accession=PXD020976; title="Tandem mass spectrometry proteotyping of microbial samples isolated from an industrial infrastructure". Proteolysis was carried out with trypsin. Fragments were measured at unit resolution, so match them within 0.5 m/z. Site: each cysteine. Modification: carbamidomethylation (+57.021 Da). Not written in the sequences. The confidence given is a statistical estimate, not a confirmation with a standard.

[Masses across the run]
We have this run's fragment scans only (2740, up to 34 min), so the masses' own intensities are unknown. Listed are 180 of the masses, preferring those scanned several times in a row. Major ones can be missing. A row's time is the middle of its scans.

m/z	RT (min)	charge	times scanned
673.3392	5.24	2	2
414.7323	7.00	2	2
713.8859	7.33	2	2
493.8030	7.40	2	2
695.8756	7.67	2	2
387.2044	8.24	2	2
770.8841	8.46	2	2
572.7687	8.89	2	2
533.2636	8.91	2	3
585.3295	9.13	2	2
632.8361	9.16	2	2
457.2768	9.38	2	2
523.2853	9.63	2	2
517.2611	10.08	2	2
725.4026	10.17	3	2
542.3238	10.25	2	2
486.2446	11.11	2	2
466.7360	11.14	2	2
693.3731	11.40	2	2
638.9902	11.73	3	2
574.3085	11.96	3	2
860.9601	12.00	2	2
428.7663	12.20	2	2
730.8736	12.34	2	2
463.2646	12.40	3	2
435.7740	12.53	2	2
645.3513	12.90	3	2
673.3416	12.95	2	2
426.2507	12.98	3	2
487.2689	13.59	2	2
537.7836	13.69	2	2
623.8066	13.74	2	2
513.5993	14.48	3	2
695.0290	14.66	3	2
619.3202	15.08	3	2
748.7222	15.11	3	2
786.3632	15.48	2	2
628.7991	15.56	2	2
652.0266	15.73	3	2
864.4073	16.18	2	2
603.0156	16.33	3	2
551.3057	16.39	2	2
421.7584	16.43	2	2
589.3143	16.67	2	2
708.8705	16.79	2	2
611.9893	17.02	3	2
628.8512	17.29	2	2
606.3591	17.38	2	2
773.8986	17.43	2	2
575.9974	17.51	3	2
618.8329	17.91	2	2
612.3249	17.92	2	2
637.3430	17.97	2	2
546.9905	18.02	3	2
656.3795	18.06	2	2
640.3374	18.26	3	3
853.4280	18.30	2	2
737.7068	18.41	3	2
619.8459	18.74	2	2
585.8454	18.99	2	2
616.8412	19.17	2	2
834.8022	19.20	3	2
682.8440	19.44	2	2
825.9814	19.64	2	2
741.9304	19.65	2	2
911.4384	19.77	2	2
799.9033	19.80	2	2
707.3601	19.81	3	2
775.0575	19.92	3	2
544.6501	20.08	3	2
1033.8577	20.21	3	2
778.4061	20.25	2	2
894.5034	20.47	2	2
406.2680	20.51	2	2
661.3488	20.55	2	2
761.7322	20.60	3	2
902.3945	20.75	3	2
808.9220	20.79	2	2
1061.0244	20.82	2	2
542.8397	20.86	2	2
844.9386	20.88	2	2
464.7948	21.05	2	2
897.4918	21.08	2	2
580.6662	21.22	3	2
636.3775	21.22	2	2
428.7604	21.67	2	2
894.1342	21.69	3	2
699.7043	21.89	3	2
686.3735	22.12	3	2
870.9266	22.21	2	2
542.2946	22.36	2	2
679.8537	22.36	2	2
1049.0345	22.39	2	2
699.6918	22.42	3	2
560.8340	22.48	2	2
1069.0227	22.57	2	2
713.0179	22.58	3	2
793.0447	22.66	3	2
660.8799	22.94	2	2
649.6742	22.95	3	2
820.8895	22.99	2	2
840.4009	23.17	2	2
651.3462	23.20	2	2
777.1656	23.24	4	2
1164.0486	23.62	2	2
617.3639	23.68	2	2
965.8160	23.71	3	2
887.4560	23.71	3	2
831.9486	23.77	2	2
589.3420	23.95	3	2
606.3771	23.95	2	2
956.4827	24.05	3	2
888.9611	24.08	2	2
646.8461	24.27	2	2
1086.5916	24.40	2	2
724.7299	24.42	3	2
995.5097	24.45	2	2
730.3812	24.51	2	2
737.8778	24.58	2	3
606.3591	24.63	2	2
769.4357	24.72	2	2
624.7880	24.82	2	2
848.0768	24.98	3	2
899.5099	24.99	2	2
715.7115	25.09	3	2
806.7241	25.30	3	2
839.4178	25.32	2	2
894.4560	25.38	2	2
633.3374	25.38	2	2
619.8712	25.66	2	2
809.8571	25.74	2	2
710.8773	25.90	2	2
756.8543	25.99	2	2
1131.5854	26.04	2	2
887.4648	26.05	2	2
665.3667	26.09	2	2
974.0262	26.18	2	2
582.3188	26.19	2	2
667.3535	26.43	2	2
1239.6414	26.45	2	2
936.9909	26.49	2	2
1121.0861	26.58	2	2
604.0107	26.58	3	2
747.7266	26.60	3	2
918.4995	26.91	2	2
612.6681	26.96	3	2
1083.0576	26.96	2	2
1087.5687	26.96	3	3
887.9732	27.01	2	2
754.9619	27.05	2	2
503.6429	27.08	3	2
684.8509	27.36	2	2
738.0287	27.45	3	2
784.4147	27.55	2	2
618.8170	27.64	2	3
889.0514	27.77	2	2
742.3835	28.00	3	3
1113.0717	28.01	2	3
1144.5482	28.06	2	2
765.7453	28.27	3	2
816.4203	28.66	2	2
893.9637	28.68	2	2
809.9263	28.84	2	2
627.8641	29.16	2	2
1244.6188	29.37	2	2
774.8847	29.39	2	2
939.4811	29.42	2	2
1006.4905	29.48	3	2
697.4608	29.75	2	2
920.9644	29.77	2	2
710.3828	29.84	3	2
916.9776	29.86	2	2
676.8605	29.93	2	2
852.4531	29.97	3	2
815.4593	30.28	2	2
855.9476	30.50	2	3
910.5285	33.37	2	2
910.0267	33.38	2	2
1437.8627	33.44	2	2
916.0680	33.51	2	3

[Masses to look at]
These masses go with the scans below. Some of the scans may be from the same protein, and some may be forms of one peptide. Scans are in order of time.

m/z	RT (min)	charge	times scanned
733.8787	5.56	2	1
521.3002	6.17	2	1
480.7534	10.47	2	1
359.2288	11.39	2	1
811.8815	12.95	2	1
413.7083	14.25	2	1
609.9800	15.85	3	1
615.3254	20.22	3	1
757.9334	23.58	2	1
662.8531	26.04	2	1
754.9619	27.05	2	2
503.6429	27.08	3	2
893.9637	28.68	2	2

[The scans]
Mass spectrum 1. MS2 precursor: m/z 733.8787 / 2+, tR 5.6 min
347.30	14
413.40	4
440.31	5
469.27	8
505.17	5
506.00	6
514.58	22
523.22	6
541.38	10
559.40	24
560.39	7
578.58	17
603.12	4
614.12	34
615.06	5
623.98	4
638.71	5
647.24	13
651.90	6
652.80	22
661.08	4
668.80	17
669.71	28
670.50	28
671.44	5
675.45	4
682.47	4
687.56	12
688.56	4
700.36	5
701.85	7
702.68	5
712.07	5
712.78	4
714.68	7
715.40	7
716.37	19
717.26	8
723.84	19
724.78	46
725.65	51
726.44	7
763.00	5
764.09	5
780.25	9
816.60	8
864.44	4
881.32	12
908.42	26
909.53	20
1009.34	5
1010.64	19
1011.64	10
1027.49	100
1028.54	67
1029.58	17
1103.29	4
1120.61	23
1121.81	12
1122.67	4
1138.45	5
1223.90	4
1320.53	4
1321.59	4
Potential peptides:
1. (-17.03)-QEAKPNEKPDTVK, 0.95
Source protein: 40S ribosomal protein S15 (LEL_04810, A0A168HMU9, Akanthomyces lecanii)
Explained peaks: y3 347.30; b4 440.31; y9(2+) 514.58; y5-H2O 541.38; y5 559.40; y5 iso1 560.39; y10(2+) 578.58; y11(2+) 614.12; y6 687.56; y6 iso1 688.56; parent-H2O(2+) 724.78; b7 780.25; y7 816.60; b8 908.42; y9-NH3 1010.64; y9-NH3 iso1 1011.64; y9 1027.49; y9 iso1 1028.54; b10 1120.61; b12 1320.53; b12 iso1 1321.59

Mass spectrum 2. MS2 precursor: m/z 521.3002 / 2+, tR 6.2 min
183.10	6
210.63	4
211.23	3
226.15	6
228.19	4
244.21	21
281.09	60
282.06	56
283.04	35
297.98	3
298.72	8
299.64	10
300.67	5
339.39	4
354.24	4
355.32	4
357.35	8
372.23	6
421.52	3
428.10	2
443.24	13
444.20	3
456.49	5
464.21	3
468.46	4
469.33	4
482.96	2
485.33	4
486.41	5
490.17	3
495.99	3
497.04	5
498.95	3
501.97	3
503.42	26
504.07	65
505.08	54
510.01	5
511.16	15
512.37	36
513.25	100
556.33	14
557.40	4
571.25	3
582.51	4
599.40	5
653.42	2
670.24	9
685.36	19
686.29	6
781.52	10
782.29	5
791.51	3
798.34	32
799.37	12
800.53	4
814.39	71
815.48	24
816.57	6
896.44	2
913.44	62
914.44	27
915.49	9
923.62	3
Potential peptides:
1. KVEEIAQPK, 0.99
Source protein: 60S ribosomal protein L6 (LEL_01689, A0A168KTT7, Akanthomyces lecanii)
Explained peaks: b2-NH3 211.23; y2-H2O 226.15; b2 228.19; y2 244.21; y3-H2O 354.24; b3 357.35; y3 372.23; y4 443.24; y4 iso1 444.20; parent-H2O(2+) 512.37; parent-NH3(2+) 513.25; y5 556.33; y5 iso1 557.40; b5 599.40; b6-NH3 653.42; b6 670.24; y6 685.36; y6 iso1 686.29; b7 798.34; b7 iso1 799.37; y7 814.39; y7 iso1 815.48; y8-NH3 896.44; y8 913.44; y8 iso1 914.44

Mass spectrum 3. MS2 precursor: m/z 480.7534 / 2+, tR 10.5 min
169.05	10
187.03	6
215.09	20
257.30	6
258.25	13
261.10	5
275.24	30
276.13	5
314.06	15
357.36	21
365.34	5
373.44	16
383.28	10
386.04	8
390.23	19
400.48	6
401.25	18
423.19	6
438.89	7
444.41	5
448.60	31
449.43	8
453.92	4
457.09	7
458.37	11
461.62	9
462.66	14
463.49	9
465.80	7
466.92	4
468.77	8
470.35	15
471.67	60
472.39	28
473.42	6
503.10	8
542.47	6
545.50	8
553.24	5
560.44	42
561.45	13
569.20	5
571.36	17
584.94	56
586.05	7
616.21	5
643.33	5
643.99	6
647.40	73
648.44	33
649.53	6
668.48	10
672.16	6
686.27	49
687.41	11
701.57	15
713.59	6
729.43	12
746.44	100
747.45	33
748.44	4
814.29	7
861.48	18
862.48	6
Potential peptides:
1. VDVSGLDQK, 0.99
Source protein: 60S ribosomal protein L6 (LEL_01689, A0A168KTT7, Akanthomyces lecanii)
Explained peaks: b2 215.09; y2-H2O 257.30; y2-NH3 258.25; y2 275.24; b4-H2O 383.28; y3 390.23; b4 401.25; b5 458.37; parent-H2O(2+) 471.67; y5 560.44; y5 iso1 561.45; b6 571.36; y6 647.40; y6 iso1 648.44; b7 686.27; b7 iso1 687.41; y7-NH3 729.43; y7 746.44; y7 iso1 747.45; b8 814.29; y8 861.48; y8 iso1 862.48

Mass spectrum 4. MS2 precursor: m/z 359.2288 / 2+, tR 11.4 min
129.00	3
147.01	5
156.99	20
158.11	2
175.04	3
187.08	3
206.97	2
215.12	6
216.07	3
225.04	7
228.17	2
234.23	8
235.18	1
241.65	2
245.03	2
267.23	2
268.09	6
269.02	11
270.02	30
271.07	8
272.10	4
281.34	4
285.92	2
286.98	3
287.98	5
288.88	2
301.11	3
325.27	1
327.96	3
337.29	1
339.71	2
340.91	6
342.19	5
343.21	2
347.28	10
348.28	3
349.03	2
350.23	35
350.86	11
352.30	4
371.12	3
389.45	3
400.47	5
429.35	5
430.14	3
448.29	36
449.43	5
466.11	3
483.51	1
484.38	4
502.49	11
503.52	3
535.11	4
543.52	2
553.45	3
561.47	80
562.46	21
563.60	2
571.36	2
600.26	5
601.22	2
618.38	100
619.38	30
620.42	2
Potential peptides:
1. VGLTLSK, 0.99
Source protein: 40S ribosomal protein S9 (S7) (LEL_06989, A0A168FCX5, Akanthomyces lecanii)
Explained peaks: y1 147.01; b2 156.99; y2 234.23; b3 270.02; y3 347.28; parent-H2O(2+) 350.23; b4 371.12; y4 448.29; y4 iso1 449.43; b5 484.38; y5 561.47; y5 iso1 562.46; y6 618.38; y6 iso1 619.38

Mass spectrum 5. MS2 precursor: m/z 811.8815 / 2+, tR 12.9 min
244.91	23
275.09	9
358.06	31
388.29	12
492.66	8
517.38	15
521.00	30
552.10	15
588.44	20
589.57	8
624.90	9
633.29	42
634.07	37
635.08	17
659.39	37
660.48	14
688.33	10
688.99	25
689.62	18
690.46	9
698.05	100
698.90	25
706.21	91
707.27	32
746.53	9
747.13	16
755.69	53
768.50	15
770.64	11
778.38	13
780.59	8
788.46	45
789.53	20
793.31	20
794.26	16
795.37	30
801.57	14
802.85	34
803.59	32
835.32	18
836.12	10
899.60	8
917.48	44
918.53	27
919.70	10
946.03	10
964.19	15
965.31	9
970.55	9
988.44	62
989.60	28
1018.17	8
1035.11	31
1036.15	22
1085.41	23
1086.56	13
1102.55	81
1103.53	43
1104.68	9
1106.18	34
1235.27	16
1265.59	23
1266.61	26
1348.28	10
Potential peptides:
1. (+42.01)-ADEYNAEEAAEIKK, 0.99
Source protein: 40S ribosomal protein S15 (LEL_04810, A0A168HMU9, Akanthomyces lecanii)
Explained peaks: y2 275.09; b3 358.06; y3 388.29; y4 517.38; b4 521.00; y5 588.44; y5 iso1 589.57; y11(2+) 633.29; y6 659.39; y6 iso1 660.48; y12(2+) 698.05; b6 706.21; b6 iso1 707.27; y13(2+) 755.69; y7 788.46; y7 iso1 789.53; parent-H2O(2+) 802.85; b7 835.32; y8-H2O 899.60; y8 917.48; y8 iso1 918.53; b8 964.19; b8 iso1 965.31; y9 988.44; y9 iso1 989.60; b9-NH3 1018.17; y10 1102.55; y10 iso1 1103.53; b11 1235.27; y11 1265.59

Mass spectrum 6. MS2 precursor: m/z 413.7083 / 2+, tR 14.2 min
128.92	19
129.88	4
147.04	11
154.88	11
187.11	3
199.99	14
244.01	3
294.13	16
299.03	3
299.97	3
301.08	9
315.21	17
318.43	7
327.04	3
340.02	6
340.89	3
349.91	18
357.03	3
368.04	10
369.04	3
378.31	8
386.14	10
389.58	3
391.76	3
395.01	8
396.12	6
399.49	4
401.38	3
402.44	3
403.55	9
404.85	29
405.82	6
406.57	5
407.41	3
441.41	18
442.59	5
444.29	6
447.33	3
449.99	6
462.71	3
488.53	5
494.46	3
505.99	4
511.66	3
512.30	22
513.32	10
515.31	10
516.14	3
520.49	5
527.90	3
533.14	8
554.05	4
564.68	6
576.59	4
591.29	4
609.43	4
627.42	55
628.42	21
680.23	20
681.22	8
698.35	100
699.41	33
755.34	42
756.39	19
Potential peptides:
1. AGADAFFK, 0.99
Source protein: 60S ribosomal protein L6 (LEL_01689, A0A168KTT7, Akanthomyces lecanii)
Explained peaks: b2 128.92; y1 147.04; b3 199.99; y2 294.13; b4 315.21; y6(2+) 349.91; b5-H2O 368.04; b5-H2O iso1 369.04; y7(2+) 378.31; b5 386.14; parent-H2O(2+) 404.85; y4 512.30; y4 iso1 513.32; b6 533.14; y5 627.42; y5 iso1 628.42; b7 680.23; b7 iso1 681.22; y6 698.35; y6 iso1 699.41; y7 755.34; y7 iso1 756.39

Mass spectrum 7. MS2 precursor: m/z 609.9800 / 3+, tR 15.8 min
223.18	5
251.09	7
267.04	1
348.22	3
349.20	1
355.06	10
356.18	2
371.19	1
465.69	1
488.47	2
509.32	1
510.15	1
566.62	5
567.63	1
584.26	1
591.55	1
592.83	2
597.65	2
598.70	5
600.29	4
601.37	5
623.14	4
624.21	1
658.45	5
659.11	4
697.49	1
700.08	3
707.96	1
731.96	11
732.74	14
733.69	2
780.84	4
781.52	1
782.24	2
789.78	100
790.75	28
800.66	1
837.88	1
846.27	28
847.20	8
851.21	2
Potential peptides:
1. HIDFALNSPFGSGRPGR, 0.99
Source protein: 40S ribosomal protein S9 (S7) (LEL_06989, A0A168FCX5, Akanthomyces lecanii)
Explained peaks: a2 223.18; b2 251.09; b3-H2O 348.22; y11(2+) 566.62; b11(2+) 600.29; y12(2+) 623.14; y13(2+) 658.45; y14(2+) 731.96; y15(2+) 789.78; y16(2+) 846.27

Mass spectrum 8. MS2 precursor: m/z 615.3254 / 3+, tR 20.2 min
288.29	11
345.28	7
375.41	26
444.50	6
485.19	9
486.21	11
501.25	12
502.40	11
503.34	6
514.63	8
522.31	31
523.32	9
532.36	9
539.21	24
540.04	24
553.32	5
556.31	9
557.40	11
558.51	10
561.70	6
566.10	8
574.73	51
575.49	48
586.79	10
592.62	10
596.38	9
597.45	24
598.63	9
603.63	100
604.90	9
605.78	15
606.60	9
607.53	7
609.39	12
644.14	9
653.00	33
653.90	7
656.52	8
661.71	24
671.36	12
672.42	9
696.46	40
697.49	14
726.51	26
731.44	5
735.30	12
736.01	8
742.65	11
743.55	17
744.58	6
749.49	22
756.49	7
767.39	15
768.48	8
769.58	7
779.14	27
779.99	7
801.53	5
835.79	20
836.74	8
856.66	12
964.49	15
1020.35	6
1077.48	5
Potential peptides:
1. KVEM(+15.99)LPSYLASSFSLR, 0.99
Source protein: 60S ribosomal protein L6 (LEL_01689, A0A168KTT7, Akanthomyces lecanii)
Explained peaks: y2 288.29; y4 522.31; y4 iso1 523.32; b10(2+) 574.73; y5 609.39; b12-H2O(2+) 653.00; y12(2+) 671.36; y6 696.46; y6 iso1 697.49; b13-H2O(2+) 726.51; y7 767.39; y7 iso1 768.48; b14(2+) 779.14; b7 801.53; b15(2+) 835.79; b8 964.49; b9 1077.48

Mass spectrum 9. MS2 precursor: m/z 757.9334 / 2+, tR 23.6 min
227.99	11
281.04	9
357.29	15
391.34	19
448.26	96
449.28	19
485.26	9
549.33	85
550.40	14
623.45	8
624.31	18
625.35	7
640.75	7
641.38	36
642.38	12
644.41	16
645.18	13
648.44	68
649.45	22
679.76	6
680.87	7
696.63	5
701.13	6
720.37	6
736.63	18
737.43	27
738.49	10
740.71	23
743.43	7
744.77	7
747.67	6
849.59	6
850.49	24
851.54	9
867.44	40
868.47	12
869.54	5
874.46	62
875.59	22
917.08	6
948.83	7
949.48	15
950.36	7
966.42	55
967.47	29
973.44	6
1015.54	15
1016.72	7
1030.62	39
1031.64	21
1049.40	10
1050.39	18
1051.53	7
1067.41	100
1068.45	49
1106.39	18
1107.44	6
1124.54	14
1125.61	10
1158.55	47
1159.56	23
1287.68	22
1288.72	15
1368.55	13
Potential peptides:
1. NLEQGVLLVTGPFK, 0.99
Source protein: 60S ribosomal protein L6 (LEL_01689, A0A168KTT7, Akanthomyces lecanii)
Explained peaks: b2 227.99; b3 357.29; y3 391.34; y4 448.26; y4 iso1 449.28; b4 485.26; y5 549.33; y5 iso1 550.40; b6-H2O 623.45; b6-NH3 624.31; b6-NH3 iso1 625.35; b6 641.38; b6 iso1 642.38; y12(2+) 644.41; y6 648.44; y6 iso1 649.45; y13(2+) 701.13; b7-NH3 737.43; b7-NH3 iso1 738.49; y7-H2O 743.43; b8-H2O 849.59; b8-NH3 850.49; b8-NH3 iso1 851.54; b8 867.44; b8 iso1 868.47; y8 874.46; y8 iso1 875.59; b9-NH3 949.48; b9-NH3 iso1 950.36; b9 966.42; b9 iso1 967.47; y9 973.44; y10 1030.62; y10 iso1 1031.64; b10 1067.41; b10 iso1 1068.45; b11 1124.54; b11 iso1 1125.61; y11 1158.55; y11 iso1 1159.56; y12 1287.68; y12 iso1 1288.72; b13 1368.55

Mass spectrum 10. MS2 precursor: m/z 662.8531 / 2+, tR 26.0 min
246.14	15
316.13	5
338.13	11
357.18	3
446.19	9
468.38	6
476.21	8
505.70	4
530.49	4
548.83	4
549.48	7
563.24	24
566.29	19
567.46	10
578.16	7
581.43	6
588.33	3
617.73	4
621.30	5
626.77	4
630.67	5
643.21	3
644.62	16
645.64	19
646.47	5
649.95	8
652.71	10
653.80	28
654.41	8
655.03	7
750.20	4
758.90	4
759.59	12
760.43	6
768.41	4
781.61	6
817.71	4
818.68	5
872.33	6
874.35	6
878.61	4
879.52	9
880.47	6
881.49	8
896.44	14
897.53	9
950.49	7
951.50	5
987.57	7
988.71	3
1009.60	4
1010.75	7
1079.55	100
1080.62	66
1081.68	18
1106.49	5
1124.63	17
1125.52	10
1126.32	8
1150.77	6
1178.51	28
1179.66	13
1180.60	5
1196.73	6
Potential peptides: not identified

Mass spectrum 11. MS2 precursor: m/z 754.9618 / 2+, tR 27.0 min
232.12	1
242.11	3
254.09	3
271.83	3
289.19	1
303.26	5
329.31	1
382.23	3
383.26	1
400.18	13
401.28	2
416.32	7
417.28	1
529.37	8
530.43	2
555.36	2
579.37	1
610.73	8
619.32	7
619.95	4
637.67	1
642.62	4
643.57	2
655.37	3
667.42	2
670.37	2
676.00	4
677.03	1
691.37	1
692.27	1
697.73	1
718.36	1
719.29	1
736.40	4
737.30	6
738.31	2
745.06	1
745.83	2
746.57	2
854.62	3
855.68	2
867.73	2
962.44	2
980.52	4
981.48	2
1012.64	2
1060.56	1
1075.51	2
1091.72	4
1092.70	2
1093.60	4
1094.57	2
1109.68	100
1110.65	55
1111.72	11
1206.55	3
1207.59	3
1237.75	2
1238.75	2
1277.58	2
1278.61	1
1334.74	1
Potential peptides:
1. ASLQPGTVLILLAGR, 0.99
Source protein: 60S ribosomal protein L6 (LEL_01689, A0A168KTT7, Akanthomyces lecanii)
Explained peaks: b3-H2O 254.09; y3 303.26; b4-H2O 382.23; b4 400.18; b4 iso1 401.28; y4 416.32; y4 iso1 417.28; y5 529.37; y5 iso1 530.43; y12-H2O(2+) or y12-NH3(2+) 610.73; y12(2+) 619.32; y6 642.62; y6 iso1 643.57; b7 655.37; y13(2+) 676.00; b8-H2O 736.40; b8-NH3 737.30; b8-NH3 iso1 738.31; y8 854.62; b10 980.52; b10 iso1 981.48; y10 1012.64; y11-H2O 1091.72; b11 1093.60; b11 iso1 1094.57; y11 1109.68; y11 iso1 1110.65; b12 1206.55; b12 iso1 1207.59

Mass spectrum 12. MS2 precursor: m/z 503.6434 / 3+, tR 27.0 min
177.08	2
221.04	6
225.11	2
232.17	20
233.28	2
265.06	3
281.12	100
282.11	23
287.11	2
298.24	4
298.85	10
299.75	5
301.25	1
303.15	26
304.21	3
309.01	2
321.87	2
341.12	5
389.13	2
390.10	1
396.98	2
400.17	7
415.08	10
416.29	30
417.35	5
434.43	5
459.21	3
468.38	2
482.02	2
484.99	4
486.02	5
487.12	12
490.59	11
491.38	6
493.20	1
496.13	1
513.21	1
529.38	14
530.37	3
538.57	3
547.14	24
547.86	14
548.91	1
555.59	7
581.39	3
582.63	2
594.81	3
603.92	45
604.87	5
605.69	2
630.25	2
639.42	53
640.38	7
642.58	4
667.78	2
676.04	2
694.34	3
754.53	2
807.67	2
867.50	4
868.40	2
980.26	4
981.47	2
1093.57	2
The same neutral mass as scan 11, in a different charge state and at about the same time. Recurring here: scan 11's b4, y3, y4, y5 and y6.
Potential peptides:
1. ASLQPGTVLILLAGR, 0.99
Source protein: 60S ribosomal protein L6 (LEL_01689, A0A168KTT7, Akanthomyces lecanii)
Explained peaks: y2 232.17; y3 303.15; b4 400.17; y4 416.29; y4 iso1 417.35; b9(2+) 434.43; b10(2+) 490.59; y5 529.38; y5 iso1 530.37; b11(2+) or y11-NH3(2+) 547.14; y11(2+) 555.59; b12(2+) 603.92; b13(2+) 639.42; y6 642.58; b8 754.53; b9 867.50; b9 iso1 868.40

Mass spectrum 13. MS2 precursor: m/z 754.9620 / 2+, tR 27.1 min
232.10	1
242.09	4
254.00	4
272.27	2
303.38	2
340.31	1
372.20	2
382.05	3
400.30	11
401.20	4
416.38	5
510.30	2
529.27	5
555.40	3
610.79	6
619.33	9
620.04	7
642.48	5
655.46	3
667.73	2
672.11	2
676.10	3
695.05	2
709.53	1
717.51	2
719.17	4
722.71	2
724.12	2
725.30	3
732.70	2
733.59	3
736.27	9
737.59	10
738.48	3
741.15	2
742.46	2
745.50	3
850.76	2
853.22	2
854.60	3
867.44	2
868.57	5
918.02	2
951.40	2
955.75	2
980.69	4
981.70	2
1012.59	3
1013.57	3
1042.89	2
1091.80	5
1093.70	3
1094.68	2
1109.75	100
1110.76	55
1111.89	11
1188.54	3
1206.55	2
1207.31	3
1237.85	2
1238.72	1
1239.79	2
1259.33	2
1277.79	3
The same precursor as scan 11 and at about the same time. Shared peaks include scan 11's b11, y4, y5, y6, y8, y11, y12(2+) and y13(2+).
Potential peptides:
1. ASLQPGTVLILLAGR, 0.99
Source protein: 60S ribosomal protein L6 (LEL_01689, A0A168KTT7, Akanthomyces lecanii)
Explained peaks: b4 400.30; b4 iso1 401.20; y4 416.38; y5 529.27; y11(2+) 555.40; y12(2+) 619.33; y6 642.48; b7 655.46; y13(2+) 676.10; y7-H2O 737.59; y8 854.60; b9 867.44; b10 980.69; b10 iso1 981.70; y11-H2O 1091.80; b11 1093.70; b11 iso1 1094.68; y11 1109.75; y11 iso1 1110.76; b13 1277.79

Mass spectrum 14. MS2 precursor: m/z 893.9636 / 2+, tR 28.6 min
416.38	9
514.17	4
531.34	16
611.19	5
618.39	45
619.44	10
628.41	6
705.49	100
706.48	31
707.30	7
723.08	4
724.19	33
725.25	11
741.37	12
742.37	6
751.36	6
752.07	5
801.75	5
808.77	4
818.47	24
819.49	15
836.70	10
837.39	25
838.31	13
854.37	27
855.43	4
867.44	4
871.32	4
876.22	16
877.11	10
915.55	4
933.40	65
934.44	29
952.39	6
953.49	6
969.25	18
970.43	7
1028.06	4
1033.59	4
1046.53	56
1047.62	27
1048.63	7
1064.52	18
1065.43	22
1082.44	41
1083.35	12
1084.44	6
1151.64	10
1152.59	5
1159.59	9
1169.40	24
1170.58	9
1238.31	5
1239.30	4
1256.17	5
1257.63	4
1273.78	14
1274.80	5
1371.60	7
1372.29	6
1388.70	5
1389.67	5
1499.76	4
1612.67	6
Potential peptides:
1. GIDLDNLLDLSSDQLR, 0.99
Source protein: 40S ribosomal protein S15 (LEL_04810, A0A168HMU9, Akanthomyces lecanii)
Explained peaks: y3 416.38; y4 531.34; b6-NH3 611.19; y5 618.39; y5 iso1 619.44; y6 705.49; y6 iso1 706.48; b7-NH3 724.19; b7-NH3 iso1 725.25; b7 741.37; b7 iso1 742.37; y13(2+) 751.36; y7 818.47; y7 iso1 819.49; b8-NH3 837.39; b8-NH3 iso1 838.31; b8 854.37; b8 iso1 855.43; y8-H2O 915.55; y8 933.40; y8 iso1 934.44; b9-NH3 952.39; b9 969.25; b9 iso1 970.43; y9 1046.53; y9 iso1 1047.62; b10-H2O 1064.52; b10-NH3 1065.43; b10 1082.44; b10 iso1 1083.35; b11-H2O 1151.64; y10 1159.59; b11 1169.40; b11 iso1 1170.58; y11 1273.78; y11 iso1 1274.80; y12 1388.70; y12 iso1 1389.67; b14 1499.76; b15 1612.67

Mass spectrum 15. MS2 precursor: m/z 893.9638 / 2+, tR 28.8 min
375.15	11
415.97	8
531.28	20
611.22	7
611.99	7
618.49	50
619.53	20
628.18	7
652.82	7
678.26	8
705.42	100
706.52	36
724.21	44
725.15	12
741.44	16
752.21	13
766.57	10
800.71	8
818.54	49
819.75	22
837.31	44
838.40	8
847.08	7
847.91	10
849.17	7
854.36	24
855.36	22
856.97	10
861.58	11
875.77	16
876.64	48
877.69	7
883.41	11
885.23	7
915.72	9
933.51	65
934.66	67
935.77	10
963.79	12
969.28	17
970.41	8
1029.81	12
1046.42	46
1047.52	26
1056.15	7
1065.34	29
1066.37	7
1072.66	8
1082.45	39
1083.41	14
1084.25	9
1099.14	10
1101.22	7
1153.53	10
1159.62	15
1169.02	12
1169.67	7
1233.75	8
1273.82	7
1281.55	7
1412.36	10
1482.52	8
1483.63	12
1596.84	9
The same precursor as scan 14 and at about the same time. Shared peaks include that scan's y4, y5, y6, y7, y8, y9, y10 and y11.
Potential peptides:
1. GIDLDNLLDLSSDQLR, 0.99
Source protein: 40S ribosomal protein S15 (LEL_04810, A0A168HMU9, Akanthomyces lecanii)
Explained peaks: y4 531.28; b6-NH3 611.22; y5 618.49; y5 iso1 619.53; b6 628.18; y6 705.42; y6 iso1 706.52; b7-NH3 724.21; b7-NH3 iso1 725.15; b7 741.44; y7 818.54; b8 854.36; parent-H2O(2+) 885.23; y8 933.51; b9 969.28; b9 iso1 970.41; y9 1046.42; y9 iso1 1047.52; b10 1082.45; b10 iso1 1083.41; y10 1159.62; b11 1169.67; y11 1273.82; b14-NH3 1482.52

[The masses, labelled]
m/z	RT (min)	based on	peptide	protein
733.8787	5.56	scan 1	(-17.03)-QEAKPNEKPDTVK	40S ribosomal protein S15 (A0A168HMU9)
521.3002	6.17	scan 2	KVEEIAQPK	60S ribosomal protein L6 (A0A168KTT7)
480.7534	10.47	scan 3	VDVSGLDQK	60S ribosomal protein L6 (A0A168KTT7)
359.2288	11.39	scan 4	VGLTLSK	40S ribosomal protein S9 (S7) (A0A168FCX5)
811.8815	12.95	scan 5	(+42.01)-ADEYNAEEAAEIKK	40S ribosomal protein S15 (A0A168HMU9)
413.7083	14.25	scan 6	AGADAFFK	60S ribosomal protein L6 (A0A168KTT7)
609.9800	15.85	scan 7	HIDFALNSPFGSGRPGR	40S ribosomal protein S9 (S7) (A0A168FCX5)
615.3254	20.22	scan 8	KVEM(+15.99)LPSYLASSFSLR	60S ribosomal protein L6 (A0A168KTT7)
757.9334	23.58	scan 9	NLEQGVLLVTGPFK	60S ribosomal protein L6 (A0A168KTT7)
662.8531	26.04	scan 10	no label	-
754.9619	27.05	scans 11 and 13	ASLQPGTVLILLAGR	60S ribosomal protein L6 (A0A168KTT7)
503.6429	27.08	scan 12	ASLQPGTVLILLAGR	60S ribosomal protein L6 (A0A168KTT7)
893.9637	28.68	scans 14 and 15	GIDLDNLLDLSSDQLR	40S ribosomal protein S15 (A0A168HMU9)

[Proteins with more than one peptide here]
- Scans 1, 5, 14 and 15: 3 peptides of 40S ribosomal protein S15 (LEL_04810, A0A168HMU9, Akanthomyces lecanii). These scans cover residues 2-15, 26-41 and 72-84 of its 152 residues.
- Scans 2, 3, 6, 8, 9, 11, 12 and 13: 6 peptides of 60S ribosomal protein L6 (LEL_01689, A0A168KTT7, Akanthomyces lecanii). These scans cover residues 50-64, 75-88, 109-126, 137-144 and 175-190 of its 200 residues.
- Scans 4 and 7: 2 peptides of 40S ribosomal protein S9 (S7) (LEL_06989, A0A168FCX5, Akanthomyces lecanii). These scans cover residues 43-49 and 153-169 of its 190 residues.